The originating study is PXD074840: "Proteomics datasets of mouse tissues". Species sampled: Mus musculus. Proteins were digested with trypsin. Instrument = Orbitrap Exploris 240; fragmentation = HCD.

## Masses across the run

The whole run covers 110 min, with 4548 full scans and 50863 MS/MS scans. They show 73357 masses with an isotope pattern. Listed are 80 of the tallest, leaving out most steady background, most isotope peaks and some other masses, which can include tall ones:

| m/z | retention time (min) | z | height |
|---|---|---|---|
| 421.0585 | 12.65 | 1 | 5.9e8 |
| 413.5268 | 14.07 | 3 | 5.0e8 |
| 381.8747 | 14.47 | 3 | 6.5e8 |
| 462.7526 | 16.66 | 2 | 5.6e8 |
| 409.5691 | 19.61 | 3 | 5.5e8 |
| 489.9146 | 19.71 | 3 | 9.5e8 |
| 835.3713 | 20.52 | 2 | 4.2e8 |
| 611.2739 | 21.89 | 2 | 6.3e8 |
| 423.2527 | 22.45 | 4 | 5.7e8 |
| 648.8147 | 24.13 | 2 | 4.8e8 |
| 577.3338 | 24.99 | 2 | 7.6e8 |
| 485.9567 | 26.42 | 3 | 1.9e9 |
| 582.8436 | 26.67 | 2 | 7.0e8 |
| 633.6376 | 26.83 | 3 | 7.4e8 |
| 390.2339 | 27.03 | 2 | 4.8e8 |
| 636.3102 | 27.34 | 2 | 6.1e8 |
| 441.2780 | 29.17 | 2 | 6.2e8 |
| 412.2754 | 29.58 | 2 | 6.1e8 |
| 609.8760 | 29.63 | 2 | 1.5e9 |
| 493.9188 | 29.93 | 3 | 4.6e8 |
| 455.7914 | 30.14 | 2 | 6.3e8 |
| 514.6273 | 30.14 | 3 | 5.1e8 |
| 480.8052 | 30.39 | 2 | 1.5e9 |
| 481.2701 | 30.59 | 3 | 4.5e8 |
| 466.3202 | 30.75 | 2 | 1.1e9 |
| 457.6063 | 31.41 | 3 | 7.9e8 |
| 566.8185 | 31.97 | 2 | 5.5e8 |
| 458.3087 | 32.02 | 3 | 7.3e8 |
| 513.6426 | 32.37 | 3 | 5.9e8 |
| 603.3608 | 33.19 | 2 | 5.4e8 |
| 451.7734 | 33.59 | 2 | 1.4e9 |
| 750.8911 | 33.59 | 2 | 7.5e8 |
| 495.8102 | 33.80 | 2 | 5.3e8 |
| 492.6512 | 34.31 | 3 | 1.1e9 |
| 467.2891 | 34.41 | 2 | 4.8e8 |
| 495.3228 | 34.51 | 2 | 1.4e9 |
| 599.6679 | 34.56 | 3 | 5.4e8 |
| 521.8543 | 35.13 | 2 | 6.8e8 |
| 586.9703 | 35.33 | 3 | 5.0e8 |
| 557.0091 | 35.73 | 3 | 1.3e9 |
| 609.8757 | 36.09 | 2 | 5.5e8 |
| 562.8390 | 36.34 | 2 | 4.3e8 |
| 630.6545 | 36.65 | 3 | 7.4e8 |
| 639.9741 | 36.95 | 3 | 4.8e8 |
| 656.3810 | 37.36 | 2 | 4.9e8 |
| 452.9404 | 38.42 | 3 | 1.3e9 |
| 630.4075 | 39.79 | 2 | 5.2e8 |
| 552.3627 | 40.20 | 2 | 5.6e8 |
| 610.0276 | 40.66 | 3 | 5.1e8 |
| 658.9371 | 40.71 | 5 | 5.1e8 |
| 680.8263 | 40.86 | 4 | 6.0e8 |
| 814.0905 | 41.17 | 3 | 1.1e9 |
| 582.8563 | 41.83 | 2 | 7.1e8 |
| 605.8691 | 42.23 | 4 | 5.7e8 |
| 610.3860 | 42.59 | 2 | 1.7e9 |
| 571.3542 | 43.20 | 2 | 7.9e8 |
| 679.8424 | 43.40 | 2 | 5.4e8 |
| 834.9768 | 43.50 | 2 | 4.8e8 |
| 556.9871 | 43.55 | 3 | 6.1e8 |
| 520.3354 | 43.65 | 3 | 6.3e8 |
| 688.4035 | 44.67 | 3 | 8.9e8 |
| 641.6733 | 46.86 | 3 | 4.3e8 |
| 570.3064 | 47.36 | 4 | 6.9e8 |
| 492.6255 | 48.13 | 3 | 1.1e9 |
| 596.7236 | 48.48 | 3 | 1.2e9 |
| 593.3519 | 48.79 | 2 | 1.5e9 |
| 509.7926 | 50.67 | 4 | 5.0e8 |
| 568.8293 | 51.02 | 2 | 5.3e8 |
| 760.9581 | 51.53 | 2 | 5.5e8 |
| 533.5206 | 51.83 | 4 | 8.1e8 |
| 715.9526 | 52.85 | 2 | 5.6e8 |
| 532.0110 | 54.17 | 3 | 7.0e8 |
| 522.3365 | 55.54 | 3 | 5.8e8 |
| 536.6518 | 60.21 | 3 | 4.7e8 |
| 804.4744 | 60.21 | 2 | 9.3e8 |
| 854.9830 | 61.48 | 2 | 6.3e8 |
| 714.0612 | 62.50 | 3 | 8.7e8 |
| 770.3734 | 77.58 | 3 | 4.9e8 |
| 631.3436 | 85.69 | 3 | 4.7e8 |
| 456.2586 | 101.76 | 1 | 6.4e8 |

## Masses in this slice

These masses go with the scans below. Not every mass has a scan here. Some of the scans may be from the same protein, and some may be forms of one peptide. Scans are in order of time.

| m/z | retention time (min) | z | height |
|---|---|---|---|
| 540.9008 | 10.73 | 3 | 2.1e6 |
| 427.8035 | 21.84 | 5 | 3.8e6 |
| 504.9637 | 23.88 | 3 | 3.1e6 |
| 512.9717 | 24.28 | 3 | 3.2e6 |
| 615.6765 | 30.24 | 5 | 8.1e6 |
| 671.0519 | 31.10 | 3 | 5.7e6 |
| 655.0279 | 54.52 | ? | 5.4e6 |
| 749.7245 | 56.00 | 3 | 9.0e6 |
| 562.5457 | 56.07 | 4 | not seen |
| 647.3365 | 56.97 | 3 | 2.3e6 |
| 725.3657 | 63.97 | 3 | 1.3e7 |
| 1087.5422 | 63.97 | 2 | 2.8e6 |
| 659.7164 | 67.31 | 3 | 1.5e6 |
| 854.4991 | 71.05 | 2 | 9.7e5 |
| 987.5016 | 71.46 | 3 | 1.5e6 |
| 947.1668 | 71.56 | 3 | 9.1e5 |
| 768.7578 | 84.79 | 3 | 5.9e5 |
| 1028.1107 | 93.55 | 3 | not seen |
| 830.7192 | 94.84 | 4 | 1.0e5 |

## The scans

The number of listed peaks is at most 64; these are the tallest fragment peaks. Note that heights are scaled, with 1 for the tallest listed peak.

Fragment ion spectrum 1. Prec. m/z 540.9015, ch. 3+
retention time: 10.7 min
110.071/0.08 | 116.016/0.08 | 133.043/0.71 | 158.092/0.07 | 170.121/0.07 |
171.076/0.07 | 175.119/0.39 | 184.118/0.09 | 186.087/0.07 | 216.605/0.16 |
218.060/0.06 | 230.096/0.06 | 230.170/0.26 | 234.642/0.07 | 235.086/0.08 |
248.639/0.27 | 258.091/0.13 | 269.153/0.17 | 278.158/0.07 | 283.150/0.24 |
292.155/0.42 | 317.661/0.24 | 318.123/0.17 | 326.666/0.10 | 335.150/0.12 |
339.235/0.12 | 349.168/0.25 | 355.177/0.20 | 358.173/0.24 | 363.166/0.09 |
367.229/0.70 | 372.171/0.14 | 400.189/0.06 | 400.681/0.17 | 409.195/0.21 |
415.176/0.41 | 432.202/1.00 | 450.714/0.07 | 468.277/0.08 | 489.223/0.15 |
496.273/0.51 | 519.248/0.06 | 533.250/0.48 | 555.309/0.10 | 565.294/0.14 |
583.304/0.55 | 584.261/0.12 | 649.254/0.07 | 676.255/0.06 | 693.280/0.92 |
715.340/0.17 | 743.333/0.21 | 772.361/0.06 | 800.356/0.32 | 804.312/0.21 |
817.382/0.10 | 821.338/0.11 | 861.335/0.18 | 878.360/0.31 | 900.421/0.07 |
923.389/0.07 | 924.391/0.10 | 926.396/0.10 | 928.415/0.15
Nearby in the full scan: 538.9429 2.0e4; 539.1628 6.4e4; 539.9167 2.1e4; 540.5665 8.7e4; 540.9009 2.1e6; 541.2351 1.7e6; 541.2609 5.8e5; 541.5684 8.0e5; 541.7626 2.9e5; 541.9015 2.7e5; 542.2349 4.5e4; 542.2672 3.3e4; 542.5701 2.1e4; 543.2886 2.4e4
Fragment ions: 432.202 = y3; 693.280 = y5; 133.043 = imm(C(cam)); 367.229 = b1; 583.304 = b3; 496.273 = b2; 533.250 = y4; 292.155 = b3++; 415.176 = y3-NH3; 175.119 = y1; 800.356 = b5; 878.360 = y7; 248.639 = b2++; 230.170 = cleaved tag; 283.150 = b3-H2O++; 743.333 = b4; 804.312 = y6-NH3; 861.335 = y7-NH3; 715.340 = a4; 400.681 = b5++; 318.123 = y2-NH3; 216.605 = y3++; 928.415 = b6; 372.171 = b4++; 565.294 = b3-H2O; 258.091 = int. PC[Carbamidomethyl]; 335.150 = y2; 339.235 = a1; 821.338 = y6; 555.309 = a3; 363.166 = b4-H2O++; 184.118 = b1++; 110.071 = imm(H); 468.277 = a2; 900.421 = a6; 158.092 = y1-NH3; 186.087 = int. GQ; 218.060 = int. C[Carbamidomethyl]G; 772.361 = a5; 676.255 = y5-NH3; 230.096 = int. PC[Carbamidomethyl]-CO
Interpretation: [TMT6plex]-HESC[Carbamidomethyl]GQC[Carbamidomethyl]TPC[Carbamidomethyl]R
Conf.: confident, 99%
Protein: NADH dehydrogenase [ubiquinone] flavoprotein 1, mitochondrial (Ndufv1, Q91YT0)

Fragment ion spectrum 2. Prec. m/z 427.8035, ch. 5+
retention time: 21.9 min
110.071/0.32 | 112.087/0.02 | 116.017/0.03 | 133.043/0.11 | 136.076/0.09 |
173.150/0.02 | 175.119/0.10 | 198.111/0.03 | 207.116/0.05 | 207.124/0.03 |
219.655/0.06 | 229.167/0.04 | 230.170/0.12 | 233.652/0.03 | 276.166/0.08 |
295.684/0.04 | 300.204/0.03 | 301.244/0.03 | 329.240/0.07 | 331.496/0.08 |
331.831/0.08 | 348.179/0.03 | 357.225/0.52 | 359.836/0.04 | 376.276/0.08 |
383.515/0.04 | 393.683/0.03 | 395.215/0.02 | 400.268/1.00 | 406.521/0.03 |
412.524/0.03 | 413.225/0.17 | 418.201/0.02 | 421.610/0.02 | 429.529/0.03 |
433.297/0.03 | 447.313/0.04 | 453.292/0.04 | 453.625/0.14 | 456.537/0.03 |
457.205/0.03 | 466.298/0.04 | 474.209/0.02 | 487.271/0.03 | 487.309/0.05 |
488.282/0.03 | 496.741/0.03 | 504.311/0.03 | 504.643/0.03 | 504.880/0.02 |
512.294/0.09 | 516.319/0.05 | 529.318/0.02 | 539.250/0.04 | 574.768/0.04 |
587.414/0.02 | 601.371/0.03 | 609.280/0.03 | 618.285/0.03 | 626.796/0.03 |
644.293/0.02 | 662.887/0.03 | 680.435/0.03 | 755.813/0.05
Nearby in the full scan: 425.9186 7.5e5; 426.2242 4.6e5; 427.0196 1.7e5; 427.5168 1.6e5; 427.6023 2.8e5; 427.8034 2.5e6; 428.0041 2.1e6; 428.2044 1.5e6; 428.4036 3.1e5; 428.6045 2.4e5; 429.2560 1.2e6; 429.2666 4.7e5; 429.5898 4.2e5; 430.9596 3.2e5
Fragment ions: 110.071 = imm(H); 413.225 = y3; 230.170 = cleaved tag; 133.043 = imm(C(cam)); 175.119 = y1; 512.294 = y4; 276.166 = y2; 329.240 = b1; 207.116 = y3++; 755.813 = b11++; 539.250 = b7++; 466.298 = b2; 574.768 = b8++; 359.836 = b7+++; 383.515 = b8+++; 301.244 = a1; 412.524 = b9+++; 233.652 = b2++; 609.280 = b9-H2O++; 198.111 = y3-H2O++; 618.285 = b9++; 393.683 = b4++; 626.796 = y11++; 418.201 = y11+++; 395.215 = y3-H2O; 112.087 = imm(R-NH3)
Interpretation: [TMT6plex]-VHC[Carbamidomethyl]C[Carbamidomethyl]PHGASC[Carbamidomethyl]DLVHTR
Conf.: confident, 99%
Protein: Progranulin (Grn, P28798)

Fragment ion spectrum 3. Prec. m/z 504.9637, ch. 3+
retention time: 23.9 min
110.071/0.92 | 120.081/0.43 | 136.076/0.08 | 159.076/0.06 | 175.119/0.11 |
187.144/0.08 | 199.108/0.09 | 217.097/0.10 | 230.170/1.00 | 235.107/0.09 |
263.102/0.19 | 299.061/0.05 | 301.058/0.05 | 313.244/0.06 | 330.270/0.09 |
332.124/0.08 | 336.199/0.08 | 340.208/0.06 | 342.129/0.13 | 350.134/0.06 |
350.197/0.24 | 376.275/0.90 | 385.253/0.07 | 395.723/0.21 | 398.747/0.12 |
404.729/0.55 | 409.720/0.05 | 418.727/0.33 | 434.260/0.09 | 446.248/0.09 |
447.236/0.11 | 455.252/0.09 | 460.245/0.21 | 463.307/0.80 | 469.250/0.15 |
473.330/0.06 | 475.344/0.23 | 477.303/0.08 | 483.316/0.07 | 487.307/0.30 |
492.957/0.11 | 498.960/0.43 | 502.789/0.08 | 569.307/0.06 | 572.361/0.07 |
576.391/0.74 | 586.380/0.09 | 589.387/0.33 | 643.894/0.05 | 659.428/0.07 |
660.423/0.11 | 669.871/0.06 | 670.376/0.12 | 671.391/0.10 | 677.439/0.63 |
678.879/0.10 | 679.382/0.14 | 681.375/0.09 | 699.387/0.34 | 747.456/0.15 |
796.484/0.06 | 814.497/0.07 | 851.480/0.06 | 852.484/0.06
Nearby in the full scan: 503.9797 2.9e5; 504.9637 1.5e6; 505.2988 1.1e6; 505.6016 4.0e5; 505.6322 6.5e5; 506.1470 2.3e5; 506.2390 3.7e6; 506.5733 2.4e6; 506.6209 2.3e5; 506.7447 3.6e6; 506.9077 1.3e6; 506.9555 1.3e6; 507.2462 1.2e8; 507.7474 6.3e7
Fragment ions: -
Interpretation: unassigned

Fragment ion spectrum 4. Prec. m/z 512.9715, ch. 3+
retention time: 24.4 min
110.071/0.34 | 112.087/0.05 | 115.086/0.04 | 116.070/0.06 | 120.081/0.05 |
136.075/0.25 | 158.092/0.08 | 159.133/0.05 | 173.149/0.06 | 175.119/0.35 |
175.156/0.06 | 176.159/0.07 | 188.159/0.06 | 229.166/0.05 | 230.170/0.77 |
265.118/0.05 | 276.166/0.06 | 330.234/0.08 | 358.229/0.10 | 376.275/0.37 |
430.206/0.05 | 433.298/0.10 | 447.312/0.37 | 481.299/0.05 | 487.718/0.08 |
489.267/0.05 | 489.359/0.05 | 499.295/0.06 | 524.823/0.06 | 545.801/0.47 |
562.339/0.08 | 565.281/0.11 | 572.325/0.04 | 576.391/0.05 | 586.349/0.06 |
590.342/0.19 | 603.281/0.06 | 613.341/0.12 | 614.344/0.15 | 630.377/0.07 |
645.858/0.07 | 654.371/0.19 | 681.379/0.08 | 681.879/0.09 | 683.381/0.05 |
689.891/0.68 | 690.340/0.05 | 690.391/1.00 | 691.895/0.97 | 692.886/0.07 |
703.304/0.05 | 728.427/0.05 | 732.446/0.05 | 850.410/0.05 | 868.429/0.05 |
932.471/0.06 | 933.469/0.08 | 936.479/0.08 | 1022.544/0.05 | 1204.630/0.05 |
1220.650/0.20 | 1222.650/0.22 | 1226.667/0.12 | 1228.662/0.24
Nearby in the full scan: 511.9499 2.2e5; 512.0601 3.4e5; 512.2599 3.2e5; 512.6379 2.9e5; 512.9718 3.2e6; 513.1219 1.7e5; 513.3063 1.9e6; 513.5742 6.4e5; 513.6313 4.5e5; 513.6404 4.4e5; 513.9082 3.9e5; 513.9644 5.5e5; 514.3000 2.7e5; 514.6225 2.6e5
Fragment ions: 230.170 = cleaved tag; 545.801 = b5++; 447.312 = y2; 376.275 = y1; 590.342 = y6++; 358.229 = b1; 562.339 = y3; 330.234 = a1; 524.823 = y5++; 489.267 = b2
Interpretation: [TMT6plex]-QMK[TMT6plex]EDAK[TMT6plex]
Conf.: confident, 98%
Protein: Troponin C, skeletal muscle (Tnnc2, P20801)

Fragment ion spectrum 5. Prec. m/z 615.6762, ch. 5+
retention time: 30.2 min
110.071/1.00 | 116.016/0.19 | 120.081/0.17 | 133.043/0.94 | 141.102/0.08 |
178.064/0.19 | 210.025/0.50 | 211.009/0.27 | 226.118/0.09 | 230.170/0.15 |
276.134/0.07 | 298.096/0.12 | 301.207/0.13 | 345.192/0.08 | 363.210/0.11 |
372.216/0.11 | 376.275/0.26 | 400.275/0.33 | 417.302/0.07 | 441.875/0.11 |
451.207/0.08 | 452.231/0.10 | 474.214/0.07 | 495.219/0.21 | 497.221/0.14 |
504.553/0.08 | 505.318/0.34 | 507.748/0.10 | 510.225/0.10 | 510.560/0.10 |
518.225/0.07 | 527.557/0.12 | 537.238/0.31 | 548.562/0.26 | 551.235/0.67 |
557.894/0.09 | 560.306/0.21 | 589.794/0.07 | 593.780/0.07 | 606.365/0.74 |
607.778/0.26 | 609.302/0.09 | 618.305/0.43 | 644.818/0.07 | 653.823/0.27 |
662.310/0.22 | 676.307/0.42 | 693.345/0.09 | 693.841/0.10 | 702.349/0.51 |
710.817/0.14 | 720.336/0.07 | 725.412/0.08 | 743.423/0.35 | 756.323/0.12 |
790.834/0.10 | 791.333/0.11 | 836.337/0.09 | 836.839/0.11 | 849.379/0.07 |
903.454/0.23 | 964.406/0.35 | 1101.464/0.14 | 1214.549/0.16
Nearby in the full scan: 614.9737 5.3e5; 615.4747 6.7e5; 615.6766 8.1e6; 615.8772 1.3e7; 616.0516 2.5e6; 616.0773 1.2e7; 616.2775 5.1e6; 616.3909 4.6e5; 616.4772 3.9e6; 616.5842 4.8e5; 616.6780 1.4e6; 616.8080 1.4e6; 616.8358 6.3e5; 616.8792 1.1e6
Fragment ions: 110.071 = imm(H); 133.043 = imm(C(cam)); 606.365 = y3; 551.235 = b7++; 702.349 = y10++; 618.305 = y8++; 676.307 = b9++; 964.406 = b6; 743.423 = y4; 505.318 = y2; 400.275 = b2; 653.823 = y9++; 376.275 = y1; 607.778 = b8++; 903.454 = y5; 560.306 = b3; 495.219 = int. EDHI; 120.081 = imm(F); 1214.549 = b8; 230.170 = cleaved tag; 1101.464 = b7; 301.207 = b1; 756.323 = b10++; 298.096 = int. HC[Carbamidomethyl]; 372.216 = y4++; 363.210 = y4-H2O++; 836.839 = b11++ M+1; 507.748 = y6-NH3++; 452.231 = y5++; 693.841 = y10-NH3++; 226.118 = int. PAG; 836.337 = b11++; 693.345 = y10-H2O++; 609.302 = y8-H2O++; 557.894 = b11+++; 725.412 = y4-H2O; 504.553 = b10+++; 451.207 = b9+++; 644.818 = y9-H2O++; 589.794 = y7++; 849.379 = b5; 276.134 = int. FQ; 720.336 = b4
Interpretation: [TMT6plex]-AVC[Carbamidomethyl]C[Carbamidomethyl]EDHIHC[Carbamidomethyl]C[Carbamidomethyl]PAGFQC[Carbamidomethyl]HTEK[TMT6plex]
Conf.: confident, 99%
Protein: Progranulin (Grn, P28798)

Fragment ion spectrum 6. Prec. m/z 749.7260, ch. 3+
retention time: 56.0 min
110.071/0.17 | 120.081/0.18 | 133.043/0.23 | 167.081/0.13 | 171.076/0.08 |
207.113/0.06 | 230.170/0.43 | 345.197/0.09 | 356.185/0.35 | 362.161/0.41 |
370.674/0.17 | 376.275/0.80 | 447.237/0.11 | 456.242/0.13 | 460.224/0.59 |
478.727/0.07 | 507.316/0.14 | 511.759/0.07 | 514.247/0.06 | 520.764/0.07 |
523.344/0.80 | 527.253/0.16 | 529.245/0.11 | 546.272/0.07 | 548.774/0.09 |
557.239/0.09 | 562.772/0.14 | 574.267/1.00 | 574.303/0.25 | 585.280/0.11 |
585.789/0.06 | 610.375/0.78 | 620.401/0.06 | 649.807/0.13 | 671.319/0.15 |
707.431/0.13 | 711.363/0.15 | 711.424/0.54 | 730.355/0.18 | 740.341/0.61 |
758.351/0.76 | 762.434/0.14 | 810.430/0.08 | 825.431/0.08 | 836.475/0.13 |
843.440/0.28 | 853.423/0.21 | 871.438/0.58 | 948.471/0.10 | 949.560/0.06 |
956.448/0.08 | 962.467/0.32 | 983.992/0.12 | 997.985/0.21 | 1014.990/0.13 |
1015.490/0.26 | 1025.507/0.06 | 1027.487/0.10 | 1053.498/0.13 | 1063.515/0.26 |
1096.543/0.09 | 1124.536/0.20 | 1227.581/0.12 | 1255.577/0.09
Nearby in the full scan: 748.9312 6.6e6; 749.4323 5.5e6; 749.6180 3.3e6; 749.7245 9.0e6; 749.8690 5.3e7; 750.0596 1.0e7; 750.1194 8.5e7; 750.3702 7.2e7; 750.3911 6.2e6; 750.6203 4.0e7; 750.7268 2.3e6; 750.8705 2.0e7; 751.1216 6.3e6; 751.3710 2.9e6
Fragment ions: 376.275 = y1; 230.170 = cleaved tag; 356.185 = b5++; 574.303 = b4; 110.071 = imm(H); 711.363 = b5; 507.316 = y2; 836.475 = y5; 456.242 = b7++; 649.807 = b10++; 707.431 = y4; 585.280 = b9++; 447.237 = b7-H2O++; 810.430 = b6; 511.759 = b8-H2O++; 520.764 = b8++; 949.560 = y6; 620.401 = y3
Interpretation: [TMT6plex]-ASGEHVTEEEIESLMK[TMT6plex]
Conf.: confident, 99%
Protein: Troponin C, skeletal muscle (Tnnc2, P20801)
Further peaks fit a co-eluting peptide: [TMT6plex]-DDNPSLPPFERPEAEAMC[Carbamidomethyl]TSFK[TMT6plex] (4+), giving 460.224 = b2; 523.344 = y2; 574.267 = b3; 610.375 = y3; 671.319 = b4; 711.424 = y4; 758.351 = b5; 871.438 = b6

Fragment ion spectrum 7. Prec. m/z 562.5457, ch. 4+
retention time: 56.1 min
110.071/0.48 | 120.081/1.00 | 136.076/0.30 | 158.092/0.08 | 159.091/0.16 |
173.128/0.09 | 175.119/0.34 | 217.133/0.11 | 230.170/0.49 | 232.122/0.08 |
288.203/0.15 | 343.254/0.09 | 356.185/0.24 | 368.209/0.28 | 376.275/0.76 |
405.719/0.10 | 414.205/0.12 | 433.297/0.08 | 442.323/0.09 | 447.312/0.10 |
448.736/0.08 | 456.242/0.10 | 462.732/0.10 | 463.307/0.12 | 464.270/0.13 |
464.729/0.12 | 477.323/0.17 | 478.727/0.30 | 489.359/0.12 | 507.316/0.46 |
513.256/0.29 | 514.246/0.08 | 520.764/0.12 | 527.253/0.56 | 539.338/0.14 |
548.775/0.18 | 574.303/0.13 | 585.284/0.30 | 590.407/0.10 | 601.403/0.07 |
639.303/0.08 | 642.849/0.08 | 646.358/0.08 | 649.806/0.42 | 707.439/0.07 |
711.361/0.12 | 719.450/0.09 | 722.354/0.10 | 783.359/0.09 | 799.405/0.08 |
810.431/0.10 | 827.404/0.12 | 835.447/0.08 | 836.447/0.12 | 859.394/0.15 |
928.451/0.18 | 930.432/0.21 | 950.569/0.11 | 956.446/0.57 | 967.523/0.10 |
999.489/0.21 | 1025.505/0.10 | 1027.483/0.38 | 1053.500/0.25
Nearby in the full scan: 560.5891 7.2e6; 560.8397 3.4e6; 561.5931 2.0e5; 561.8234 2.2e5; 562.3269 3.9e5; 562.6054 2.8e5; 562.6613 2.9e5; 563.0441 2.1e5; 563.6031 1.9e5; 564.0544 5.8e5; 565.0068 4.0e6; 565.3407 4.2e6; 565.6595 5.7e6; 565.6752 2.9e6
Same neutral mass as scan 6, at another charge and at about the same time. Shared peaks include scan 6's b6, b7++, b8++, b9++, b10++, y1, y2 and y4.
Fragment ions: 376.275 = y1; 230.170 = cleaved tag; 110.071 = imm(H); 507.316 = y2; 649.806 = b10++; 585.284 = b9++; 356.185 = b5++; 574.303 = b4; 520.764 = b8++; 711.361 = b5; 810.431 = b6; 405.719 = b6++; 456.242 = b7++; 707.439 = y4
Interpretation: [TMT6plex]-ASGEHVTEEEIESLMK[TMT6plex]
Conf.: confident, 99%
Protein: Troponin C, skeletal muscle (Tnnc2, P20801)

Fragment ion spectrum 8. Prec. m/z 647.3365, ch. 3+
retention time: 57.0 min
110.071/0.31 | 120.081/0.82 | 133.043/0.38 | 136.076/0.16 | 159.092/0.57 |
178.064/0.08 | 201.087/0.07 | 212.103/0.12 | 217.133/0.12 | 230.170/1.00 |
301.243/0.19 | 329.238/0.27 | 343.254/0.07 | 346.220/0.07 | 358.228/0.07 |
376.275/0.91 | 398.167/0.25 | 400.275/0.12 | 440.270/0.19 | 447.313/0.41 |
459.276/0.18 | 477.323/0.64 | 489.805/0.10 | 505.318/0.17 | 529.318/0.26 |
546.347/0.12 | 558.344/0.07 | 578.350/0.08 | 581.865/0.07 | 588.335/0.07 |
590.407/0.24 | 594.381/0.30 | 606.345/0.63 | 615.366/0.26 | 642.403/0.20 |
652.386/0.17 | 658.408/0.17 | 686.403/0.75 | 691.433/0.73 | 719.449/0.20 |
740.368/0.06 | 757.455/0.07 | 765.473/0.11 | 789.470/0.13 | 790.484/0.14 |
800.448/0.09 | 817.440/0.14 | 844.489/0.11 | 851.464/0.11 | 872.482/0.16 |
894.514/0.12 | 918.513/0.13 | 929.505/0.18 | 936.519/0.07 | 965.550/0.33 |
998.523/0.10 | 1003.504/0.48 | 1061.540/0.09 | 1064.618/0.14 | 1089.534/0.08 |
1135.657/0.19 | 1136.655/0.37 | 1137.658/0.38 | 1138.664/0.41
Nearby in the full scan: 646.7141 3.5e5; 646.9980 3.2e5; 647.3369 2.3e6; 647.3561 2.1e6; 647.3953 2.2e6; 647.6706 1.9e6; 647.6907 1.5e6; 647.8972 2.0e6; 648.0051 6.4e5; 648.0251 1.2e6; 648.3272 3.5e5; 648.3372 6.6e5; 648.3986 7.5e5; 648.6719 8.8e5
Fragment ions: 230.170 = cleaved tag; 376.275 = y1; 120.081 = imm(F); 686.403 = b5; 691.433 = y4; 159.092 = imm(W); 447.313 = y2; 133.043 = imm(C(cam)); 594.381 = y3; 615.366 = b4; 440.270 = b2-NH3; 929.505 = b7; 658.408 = a5; 872.482 = b6; 851.464 = y5; 844.489 = a6; 1061.540 = a8; 1089.534 = b8; 558.344 = b3; 346.220 = y4++; 343.254 = b1
Interpretation: [TMT6plex]-LNTGAWGC[Carbamidomethyl]C[Carbamidomethyl]PFAK[TMT6plex]
Conf.: confident, 99%
Protein: Progranulin (Grn, P28798)
Further peaks fit a co-eluting peptide: [TMT6plex]-VAELFEK[TMT6plex] (2+), giving 400.275 = b2; 505.318 = y2; 529.318 = b3; 642.403 = b4; 652.386 = y3; 765.473 = y4; 789.470 = b5; 894.514 = y5; 918.513 = b6; 965.550 = y6

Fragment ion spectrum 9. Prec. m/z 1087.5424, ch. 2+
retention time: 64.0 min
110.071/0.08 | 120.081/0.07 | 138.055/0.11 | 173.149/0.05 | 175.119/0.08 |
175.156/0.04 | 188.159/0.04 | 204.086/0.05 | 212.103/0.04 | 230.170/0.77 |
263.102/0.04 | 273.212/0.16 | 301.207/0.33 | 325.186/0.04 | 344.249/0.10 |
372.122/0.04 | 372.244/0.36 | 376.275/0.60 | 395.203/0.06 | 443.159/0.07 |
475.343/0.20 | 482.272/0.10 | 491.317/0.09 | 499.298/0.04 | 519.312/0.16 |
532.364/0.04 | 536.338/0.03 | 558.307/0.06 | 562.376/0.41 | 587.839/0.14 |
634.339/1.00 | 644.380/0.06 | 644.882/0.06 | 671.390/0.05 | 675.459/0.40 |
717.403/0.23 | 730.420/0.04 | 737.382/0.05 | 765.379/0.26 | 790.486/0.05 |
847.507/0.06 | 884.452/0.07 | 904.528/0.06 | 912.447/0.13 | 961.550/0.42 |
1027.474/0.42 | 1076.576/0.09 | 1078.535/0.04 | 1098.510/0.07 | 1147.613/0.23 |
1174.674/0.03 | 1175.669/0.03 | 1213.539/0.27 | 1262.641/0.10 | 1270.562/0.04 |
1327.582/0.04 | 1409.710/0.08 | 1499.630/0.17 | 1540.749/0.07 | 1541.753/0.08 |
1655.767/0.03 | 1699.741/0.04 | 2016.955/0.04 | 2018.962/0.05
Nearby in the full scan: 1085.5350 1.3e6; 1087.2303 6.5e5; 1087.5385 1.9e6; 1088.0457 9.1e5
Fragment ions: 634.339 = b4; 230.170 = cleaved tag; 376.275 = y1; 961.550 = y8; 1027.474 = b7; 562.376 = y3; 675.459 = y4; 372.244 = b2; 301.207 = b1; 1213.539 = b9; 765.379 = b5; 1147.613 = y10; 475.343 = y2; 1499.630 = b13; 519.312 = b3; 273.212 = a1; 912.447 = b6; 344.249 = a2; 1262.641 = y11; 1076.576 = y9; 491.317 = a3; 1541.753 = y13 M+1; 1409.710 = y12; 120.081 = imm(F); 884.452 = a6; 1540.749 = y13; 1098.510 = b8; 904.528 = y7; 847.507 = y6; 790.486 = y5; 737.382 = a5; 263.102 = int. FD; 1270.562 = b10; 1078.535 = prec-H2O++; 1699.741 = b15; 1327.582 = b11; 1655.767 = y14
Interpretation: [TMT6plex]-AAFDMFDADGGGDISVK[TMT6plex]
Conf.: confident, 99%
Protein: Troponin C, skeletal muscle (Tnnc2, P20801)

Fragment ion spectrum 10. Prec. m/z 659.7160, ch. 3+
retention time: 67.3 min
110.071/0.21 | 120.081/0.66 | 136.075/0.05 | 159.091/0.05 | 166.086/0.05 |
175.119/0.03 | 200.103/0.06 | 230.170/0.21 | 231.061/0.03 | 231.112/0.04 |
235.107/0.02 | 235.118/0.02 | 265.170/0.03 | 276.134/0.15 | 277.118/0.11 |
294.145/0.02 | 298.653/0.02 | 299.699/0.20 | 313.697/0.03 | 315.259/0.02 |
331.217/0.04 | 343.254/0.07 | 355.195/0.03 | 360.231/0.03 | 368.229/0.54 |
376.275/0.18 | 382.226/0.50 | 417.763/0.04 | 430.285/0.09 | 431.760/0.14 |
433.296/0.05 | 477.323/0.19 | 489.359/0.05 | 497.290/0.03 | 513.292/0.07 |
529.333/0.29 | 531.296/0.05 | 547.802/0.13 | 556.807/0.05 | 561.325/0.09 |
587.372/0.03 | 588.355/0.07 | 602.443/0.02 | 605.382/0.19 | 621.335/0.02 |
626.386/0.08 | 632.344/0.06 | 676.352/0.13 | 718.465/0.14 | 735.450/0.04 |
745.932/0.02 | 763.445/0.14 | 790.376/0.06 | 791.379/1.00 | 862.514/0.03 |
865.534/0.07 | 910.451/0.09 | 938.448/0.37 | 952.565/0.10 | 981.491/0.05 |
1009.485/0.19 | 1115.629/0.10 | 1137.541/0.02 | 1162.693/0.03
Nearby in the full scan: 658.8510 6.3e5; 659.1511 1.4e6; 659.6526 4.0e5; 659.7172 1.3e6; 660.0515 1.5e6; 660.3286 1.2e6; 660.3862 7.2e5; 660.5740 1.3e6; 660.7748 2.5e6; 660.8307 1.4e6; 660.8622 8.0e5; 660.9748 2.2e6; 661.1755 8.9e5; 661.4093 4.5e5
Fragment ions: 120.081 = imm(F); 382.226 = b4++; 529.333 = b2; 110.071 = imm(H); 230.170 = cleaved tag; 605.382 = y3; 477.323 = y2; 376.275 = y1; 763.445 = b4; 718.465 = y4; 431.760 = b5++; 547.802 = b7-H2O++; 1115.629 = y7; 952.565 = y6; 626.386 = b3; 343.254 = b1; 513.292 = b6++; 588.355 = y3-NH3; 865.534 = y5; 136.075 = imm(Y); 556.807 = b7++; 159.091 = imm(W); 735.450 = a4; 587.372 = y3-H2O; 862.514 = b5; 235.118 = int. PH; 315.259 = a1; 235.107 = int. SF; 621.335 = b8-H2O++
Interpretation: [TMT6plex]-IWPHVYSFLQTK[TMT6plex]
Conf.: confident, 99%
Protein: GTP:AMP phosphotransferase AK3, mitochondrial (Ak3, Q9WTP7)

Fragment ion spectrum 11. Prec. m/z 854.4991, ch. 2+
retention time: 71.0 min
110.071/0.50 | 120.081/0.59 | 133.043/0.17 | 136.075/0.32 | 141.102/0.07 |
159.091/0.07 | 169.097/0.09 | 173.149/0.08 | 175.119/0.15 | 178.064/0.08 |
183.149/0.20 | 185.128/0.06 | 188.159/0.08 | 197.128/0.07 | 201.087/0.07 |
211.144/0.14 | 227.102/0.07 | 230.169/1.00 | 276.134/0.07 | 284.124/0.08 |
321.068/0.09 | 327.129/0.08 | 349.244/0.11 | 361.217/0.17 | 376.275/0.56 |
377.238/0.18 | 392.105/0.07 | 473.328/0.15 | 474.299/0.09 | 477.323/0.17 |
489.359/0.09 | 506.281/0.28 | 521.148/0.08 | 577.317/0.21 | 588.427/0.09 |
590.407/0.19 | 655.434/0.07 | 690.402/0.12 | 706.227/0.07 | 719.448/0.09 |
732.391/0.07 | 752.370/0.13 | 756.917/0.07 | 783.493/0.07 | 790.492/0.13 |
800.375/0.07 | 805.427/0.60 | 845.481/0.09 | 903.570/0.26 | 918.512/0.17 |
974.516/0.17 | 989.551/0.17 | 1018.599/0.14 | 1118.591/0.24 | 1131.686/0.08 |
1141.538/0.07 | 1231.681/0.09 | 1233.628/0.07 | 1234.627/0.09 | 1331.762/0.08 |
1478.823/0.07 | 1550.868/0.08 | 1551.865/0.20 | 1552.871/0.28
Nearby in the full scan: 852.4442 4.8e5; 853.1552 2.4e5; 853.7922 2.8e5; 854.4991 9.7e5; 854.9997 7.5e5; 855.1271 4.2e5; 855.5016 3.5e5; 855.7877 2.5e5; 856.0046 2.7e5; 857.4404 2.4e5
Fragment ions: 230.169 = cleaved tag; 805.427 = b5; 120.081 = imm(F); 376.275 = y1; 506.281 = b2; 903.570 = y6; 1118.591 = b8; 577.317 = b3; 590.407 = y3; 377.238 = b1; 918.512 = b6; 989.551 = b7; 477.323 = y2; 1018.599 = y7; 790.492 = y5; 690.402 = b4; 349.244 = a1; 719.448 = y4; 1231.681 = b9; 1331.762 = y10; 1131.686 = y8; 201.087 = int. EA; 185.128 = int. AL
Interpretation: [TMT6plex]-FEALDLAELTK[TMT6plex]
Conf.: confident, 99%
Protein: FUN14 domain-containing protein 2 (Fundc2, Q9D6K8)

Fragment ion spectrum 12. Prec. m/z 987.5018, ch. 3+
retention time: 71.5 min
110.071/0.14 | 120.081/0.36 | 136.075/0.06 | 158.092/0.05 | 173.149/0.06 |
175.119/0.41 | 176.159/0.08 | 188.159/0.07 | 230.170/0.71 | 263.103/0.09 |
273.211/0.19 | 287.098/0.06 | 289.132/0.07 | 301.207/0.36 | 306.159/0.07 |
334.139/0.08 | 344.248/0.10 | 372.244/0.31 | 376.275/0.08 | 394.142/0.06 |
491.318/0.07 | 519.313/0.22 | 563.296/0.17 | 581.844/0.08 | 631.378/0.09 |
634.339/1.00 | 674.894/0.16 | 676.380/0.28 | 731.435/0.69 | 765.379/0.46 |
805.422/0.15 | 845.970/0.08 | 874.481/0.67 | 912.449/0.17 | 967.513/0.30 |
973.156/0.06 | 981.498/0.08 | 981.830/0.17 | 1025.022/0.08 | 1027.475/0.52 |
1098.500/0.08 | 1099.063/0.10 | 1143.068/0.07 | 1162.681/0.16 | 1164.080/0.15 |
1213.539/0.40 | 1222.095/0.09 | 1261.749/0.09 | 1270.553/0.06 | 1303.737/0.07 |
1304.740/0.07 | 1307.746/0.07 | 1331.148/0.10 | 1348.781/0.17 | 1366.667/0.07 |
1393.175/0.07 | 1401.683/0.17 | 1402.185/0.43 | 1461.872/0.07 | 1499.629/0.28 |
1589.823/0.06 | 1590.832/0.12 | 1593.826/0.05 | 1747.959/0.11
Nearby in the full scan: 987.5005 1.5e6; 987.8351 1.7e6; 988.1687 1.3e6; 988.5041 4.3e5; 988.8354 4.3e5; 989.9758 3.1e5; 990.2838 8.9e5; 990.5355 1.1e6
Against scan 9, this peptide measures about 786.41 Da heavier. The peaks in common include scan 9's b3, b4, b5, b6, b7, b9, b10 and b13. Moved by the same mass: that scan's y1 to 1162.681 (y8 here), y2 to 1261.749 (y9 here), y3 to 1348.781 (y10 here), y4 to 1461.872 (y11 here), y8 to 1747.959 (y15 here).
Fragment ions: 634.339 = b4; 230.170 = cleaved tag; 731.435 = y11++; 874.481 = y15++; 1027.475 = b7; 765.379 = b5; 175.119 = y1; 1213.539 = b9; 301.207 = b1; 120.081 = imm(F); 372.244 = b2; 967.513 = y17++; 1499.629 = b13; 676.380 = y6; 519.313 = b3; 273.211 = a1; 1348.781 = y10; 981.830 = prec-NH3+++; 563.296 = y5; 912.449 = b6; 1162.681 = y8; 674.894 = y10++; 805.422 = y7; 1164.080 = y20++; 1747.959 = y15; 344.248 = a2; 1261.749 = y9; 263.103 = int. FD; 631.378 = y9++; 981.498 = prec-H2O+++; 334.139 = int. AFD; 581.844 = y8++; 845.970 = y14++; 1025.022 = y18++; 289.132 = y2-NH3; 491.318 = a3; 1461.872 = y11; 1143.068 = b18++; 306.159 = y2; 394.142 = int. FDM; 287.098 = int. DGGG; 1270.553 = b10; 158.092 = y1-NH3
Interpretation: [TMT6plex]-AAFDMFDADGGGDISVK[TMT6plex]ELGTVMR
Conf.: confident, 99%
Protein: Troponin C, skeletal muscle (Tnnc2, P20801)

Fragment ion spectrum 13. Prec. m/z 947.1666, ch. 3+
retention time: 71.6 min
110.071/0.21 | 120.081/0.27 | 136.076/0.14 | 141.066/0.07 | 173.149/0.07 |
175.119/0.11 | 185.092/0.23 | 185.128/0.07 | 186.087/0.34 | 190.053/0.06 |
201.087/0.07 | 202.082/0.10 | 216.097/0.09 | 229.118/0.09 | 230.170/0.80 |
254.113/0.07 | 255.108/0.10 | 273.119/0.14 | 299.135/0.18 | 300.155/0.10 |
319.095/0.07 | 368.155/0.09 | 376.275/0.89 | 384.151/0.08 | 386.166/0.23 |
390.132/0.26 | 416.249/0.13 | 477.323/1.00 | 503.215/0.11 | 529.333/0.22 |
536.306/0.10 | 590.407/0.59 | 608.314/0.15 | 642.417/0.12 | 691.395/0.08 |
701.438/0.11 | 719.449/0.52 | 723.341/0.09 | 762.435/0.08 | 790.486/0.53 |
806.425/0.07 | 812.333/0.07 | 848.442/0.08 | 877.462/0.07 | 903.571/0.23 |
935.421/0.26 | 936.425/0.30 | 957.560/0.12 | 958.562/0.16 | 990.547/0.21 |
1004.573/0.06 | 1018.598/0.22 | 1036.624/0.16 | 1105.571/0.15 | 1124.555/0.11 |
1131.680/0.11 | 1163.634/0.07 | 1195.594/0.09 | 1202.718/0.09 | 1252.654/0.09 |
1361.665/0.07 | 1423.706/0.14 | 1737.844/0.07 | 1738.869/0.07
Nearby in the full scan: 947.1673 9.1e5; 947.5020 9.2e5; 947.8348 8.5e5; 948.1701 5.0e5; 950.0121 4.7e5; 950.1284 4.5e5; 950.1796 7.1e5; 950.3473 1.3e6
Relative to scan 11, this peptide measures about 1131.49 Da heavier. Shared peaks include scan 11's y1, y2, y3, y4, y5, y6, y7 and y8.
Fragment ions: 477.323 = y2; 376.275 = y1; 230.170 = cleaved tag; 590.407 = y3; 790.486 = y5; 719.449 = y4; 186.087 = int. AN; 120.081 = imm(F); 386.166 = b4; 903.571 = y6; 185.092 = b2; 1018.598 = y7; 299.135 = b3; 273.119 = int. ANS; 701.438 = y4-H2O; 1131.680 = y8; 202.082 = int. NS; 300.155 = int. ALD; 255.108 = int. ANS-H2O; 216.097 = int. SQ; 229.118 = int. LD; 368.155 = b4-H2O; 1202.718 = y9; 691.395 = int. GK[TMT6plex]FE; 1163.634 = y17++; 201.087 = int. EA; 185.128 = int. AL; 1361.665 = b11; 1004.573 = y14++
Interpretation: [Acetyl]-AANSQGNFDGK[TMT6plex]FEALDLAELTK[TMT6plex]
Conf.: confident, 99%
Protein: FUN14 domain-containing protein 2 (Fundc2, Q9D6K8)

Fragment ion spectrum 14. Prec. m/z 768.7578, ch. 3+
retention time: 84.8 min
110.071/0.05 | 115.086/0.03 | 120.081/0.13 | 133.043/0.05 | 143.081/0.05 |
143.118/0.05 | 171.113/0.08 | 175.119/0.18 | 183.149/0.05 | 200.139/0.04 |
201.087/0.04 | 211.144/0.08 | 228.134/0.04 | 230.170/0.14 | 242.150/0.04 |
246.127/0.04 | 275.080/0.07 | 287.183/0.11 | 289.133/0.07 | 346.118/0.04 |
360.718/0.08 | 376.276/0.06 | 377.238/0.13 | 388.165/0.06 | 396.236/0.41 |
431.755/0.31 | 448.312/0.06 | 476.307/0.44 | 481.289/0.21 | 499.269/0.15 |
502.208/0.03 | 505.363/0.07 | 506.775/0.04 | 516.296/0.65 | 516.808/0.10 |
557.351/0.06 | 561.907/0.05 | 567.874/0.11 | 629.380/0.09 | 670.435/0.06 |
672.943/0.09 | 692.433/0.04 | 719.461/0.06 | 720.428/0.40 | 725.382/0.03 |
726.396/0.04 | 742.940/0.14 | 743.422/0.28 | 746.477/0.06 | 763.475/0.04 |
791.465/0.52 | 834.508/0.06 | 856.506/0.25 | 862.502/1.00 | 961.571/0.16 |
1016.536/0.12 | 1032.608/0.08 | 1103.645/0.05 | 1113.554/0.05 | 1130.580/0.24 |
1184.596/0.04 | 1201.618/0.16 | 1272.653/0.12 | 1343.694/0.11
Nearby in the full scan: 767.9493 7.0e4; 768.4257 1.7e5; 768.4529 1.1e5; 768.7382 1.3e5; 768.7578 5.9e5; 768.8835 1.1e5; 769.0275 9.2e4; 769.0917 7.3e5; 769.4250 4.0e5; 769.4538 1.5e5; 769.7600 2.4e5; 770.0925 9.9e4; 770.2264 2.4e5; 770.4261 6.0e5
Fragment ions: 862.502 = b6; 516.296 = y4; 791.465 = b5; 476.307 = b2; 720.428 = b4; 743.422 = y6; 856.506 = y7; 1130.580 = y9; 175.119 = y1; 961.571 = b7; 1201.618 = y10; 499.269 = y4-NH3; 230.170 = cleaved tag; 120.081 = imm(F); 377.238 = b1; 1272.653 = y11; 1016.536 = y8; 1343.694 = y12; 629.380 = y5; 1032.608 = b8; 171.113 = int. AV; 211.144 = int. IP; 289.133 = y2-NH3; 275.080 = int. NC[Carbamidomethyl]; 388.165 = int. NC[Carbamidomethyl]I; 448.312 = a2; 834.508 = a6; 183.149 = int. IP-CO; 1113.554 = y9-NH3; 143.081 = int. AA; 143.118 = int. AV-CO; 1103.645 = b9; 133.043 = imm(C(cam)); 346.118 = int. ANC[Carbamidomethyl]; 692.433 = a4; 228.134 = int. IN; 726.396 = y6-NH3; 242.150 = int. AAV; 1184.596 = y10-NH3; 200.139 = int. IN-CO; 763.475 = a5; 115.086 = int. AA-CO; 502.208 = int. NC[Carbamidomethyl]IN
Interpretation: [TMT6plex]-FVPFAAVAAANC[Carbamidomethyl]INIPLMR
Conf.: confident, 99%
Protein: Sideroflexin-3 (Sfxn3, Q91V61) (or a close relative)

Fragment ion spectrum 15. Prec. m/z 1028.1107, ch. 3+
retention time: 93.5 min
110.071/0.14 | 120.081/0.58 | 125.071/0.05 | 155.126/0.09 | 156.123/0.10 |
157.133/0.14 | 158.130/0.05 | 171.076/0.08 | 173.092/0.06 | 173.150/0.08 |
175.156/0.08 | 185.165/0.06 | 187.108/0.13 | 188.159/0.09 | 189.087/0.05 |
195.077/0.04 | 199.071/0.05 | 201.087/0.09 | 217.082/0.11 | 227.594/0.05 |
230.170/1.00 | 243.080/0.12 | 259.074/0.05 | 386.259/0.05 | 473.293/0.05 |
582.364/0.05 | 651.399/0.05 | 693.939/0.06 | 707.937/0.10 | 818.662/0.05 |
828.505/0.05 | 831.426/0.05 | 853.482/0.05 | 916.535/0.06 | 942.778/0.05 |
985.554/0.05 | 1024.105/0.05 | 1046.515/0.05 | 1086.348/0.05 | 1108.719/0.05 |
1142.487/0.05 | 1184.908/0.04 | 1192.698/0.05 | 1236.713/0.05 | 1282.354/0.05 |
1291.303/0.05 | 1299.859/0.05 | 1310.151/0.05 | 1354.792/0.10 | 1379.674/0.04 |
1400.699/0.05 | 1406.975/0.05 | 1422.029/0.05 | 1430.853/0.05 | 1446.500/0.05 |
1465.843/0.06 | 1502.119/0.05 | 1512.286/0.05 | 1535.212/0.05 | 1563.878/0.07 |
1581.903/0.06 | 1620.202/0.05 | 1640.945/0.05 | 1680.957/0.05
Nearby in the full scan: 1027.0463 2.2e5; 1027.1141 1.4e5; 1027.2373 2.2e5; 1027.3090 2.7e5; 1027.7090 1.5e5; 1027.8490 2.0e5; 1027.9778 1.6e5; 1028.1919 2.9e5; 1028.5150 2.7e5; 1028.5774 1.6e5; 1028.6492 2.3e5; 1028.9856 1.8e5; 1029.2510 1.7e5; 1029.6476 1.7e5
Fragment ions: -
Interpretation: unassigned

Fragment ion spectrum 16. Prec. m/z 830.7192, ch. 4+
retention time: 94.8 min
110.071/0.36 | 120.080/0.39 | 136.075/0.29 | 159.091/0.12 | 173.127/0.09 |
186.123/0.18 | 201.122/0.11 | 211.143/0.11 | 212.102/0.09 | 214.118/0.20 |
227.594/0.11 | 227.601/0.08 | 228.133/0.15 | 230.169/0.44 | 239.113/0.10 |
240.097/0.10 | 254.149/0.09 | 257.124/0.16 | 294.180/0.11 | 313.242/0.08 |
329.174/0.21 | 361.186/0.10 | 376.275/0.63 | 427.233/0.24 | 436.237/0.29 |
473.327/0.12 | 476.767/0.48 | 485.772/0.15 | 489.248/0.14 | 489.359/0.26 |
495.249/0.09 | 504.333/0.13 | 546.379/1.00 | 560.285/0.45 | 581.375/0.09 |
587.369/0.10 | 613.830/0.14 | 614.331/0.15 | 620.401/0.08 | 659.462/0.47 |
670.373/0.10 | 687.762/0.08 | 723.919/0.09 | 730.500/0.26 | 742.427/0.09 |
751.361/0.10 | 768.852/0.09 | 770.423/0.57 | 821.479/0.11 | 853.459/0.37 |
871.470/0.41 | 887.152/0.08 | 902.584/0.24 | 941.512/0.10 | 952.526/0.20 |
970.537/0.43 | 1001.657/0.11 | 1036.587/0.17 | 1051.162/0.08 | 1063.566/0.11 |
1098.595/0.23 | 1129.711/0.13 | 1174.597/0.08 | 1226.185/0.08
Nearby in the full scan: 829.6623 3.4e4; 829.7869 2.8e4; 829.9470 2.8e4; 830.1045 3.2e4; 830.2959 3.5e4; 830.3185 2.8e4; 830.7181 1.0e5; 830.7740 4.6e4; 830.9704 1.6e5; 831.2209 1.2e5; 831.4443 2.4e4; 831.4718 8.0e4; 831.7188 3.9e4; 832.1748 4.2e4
Fragment ions: 546.379 = y3; 376.275 = y1; 770.423 = b6; 659.462 = y4; 560.285 = b4; 230.169 = cleaved tag; 970.537 = b8; 871.470 = b7; 853.459 = b7-H2O; 136.075 = imm(Y); 489.359 = y2; 730.500 = y5; 902.584 = y7; 1098.595 = b9; 952.526 = b8-H2O; 257.124 = int. QQ; 228.133 = int. VQ; 489.248 = b3; 1129.711 = y10; 201.122 = int. TV; 1001.657 = y8; 211.143 = int. PI; 742.427 = a6; 173.127 = int. TV-CO
Interpretation: [TMT6plex]-SGDAPITVQQLGTAYVSATTGAVATALGLK[TMT6plex]
Conf.: fairly confident, 90%
Protein: Sideroflexin-3 (Sfxn3, Q91V61)

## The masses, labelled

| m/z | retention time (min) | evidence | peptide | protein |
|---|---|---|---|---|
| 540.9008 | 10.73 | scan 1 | [TMT6plex]-HESC[Carbamidomethyl]GQC[Carbamidomethyl]TPC[Carbamidomethyl]R | Ndufv1 |
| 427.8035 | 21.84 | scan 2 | [TMT6plex]-VHC[Carbamidomethyl]C[Carbamidomethyl]PHGASC[Carbamidomethyl]DLVHTR | Grn |
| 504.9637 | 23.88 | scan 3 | unknown | - |
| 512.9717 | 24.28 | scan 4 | [TMT6plex]-QMK[TMT6plex]EDAK[TMT6plex] | Tnnc2 |
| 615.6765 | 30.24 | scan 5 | [TMT6plex]-AVC[Carbamidomethyl]C[Carbamidomethyl]EDHIHC[Carbamidomethyl]C[Carbamidomethyl]PAGFQC[Carbamidomethyl]HTEK[TMT6plex] | Grn |
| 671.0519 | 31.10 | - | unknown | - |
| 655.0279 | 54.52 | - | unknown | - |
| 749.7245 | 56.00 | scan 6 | [TMT6plex]-ASGEHVTEEEIESLMK[TMT6plex] | Tnnc2 |
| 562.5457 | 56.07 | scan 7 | [TMT6plex]-ASGEHVTEEEIESLMK[TMT6plex] | Tnnc2 |
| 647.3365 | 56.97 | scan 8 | [TMT6plex]-LNTGAWGC[Carbamidomethyl]C[Carbamidomethyl]PFAK[TMT6plex] | Grn |
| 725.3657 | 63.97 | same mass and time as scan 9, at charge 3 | [TMT6plex]-AAFDMFDADGGGDISVK[TMT6plex] | Tnnc2 |
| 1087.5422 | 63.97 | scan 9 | [TMT6plex]-AAFDMFDADGGGDISVK[TMT6plex] | Tnnc2 |
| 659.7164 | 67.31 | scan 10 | [TMT6plex]-IWPHVYSFLQTK[TMT6plex] | Ak3 |
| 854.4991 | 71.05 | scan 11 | [TMT6plex]-FEALDLAELTK[TMT6plex] | Fundc2 |
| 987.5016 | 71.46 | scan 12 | [TMT6plex]-AAFDMFDADGGGDISVK[TMT6plex]ELGTVMR | Tnnc2 |
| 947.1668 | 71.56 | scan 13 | [Acetyl]-AANSQGNFDGK[TMT6plex]FEALDLAELTK[TMT6plex] | Fundc2 |
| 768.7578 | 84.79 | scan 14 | [TMT6plex]-FVPFAAVAAANC[Carbamidomethyl]INIPLMR | Sfxn3 (or a close relative) |
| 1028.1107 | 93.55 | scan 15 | unknown | - |
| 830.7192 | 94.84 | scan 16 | [TMT6plex]-SGDAPITVQQLGTAYVSATTGAVATALGLK[TMT6plex] | Sfxn3 |

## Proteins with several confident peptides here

- Scans 2, 5 and 8: 3 peptides of Progranulin (Grn, P28798). These scans cover residues 161-176 and 297-330 of its 589 residues.
- Scans 4, 6, 7, 9 and 12: 4 peptides of Troponin C, skeletal muscle (Tnnc2, P20801). These scans cover residues 22-45, 83-89 and 122-137 of its 160 residues.
- Scans 11 and 13: 2 peptides of FUN14 domain-containing protein 2 (Fundc2, Q9D6K8). These scans cover residues 2-23 of its 151 residues.
- Scans 14 and 16: 2 peptides of Sideroflexin-3 (Sfxn3, Q91V61). These scans cover residues 136-165 and 178-196 of its 321 residues. 1 of the peptides could also come from a close relative.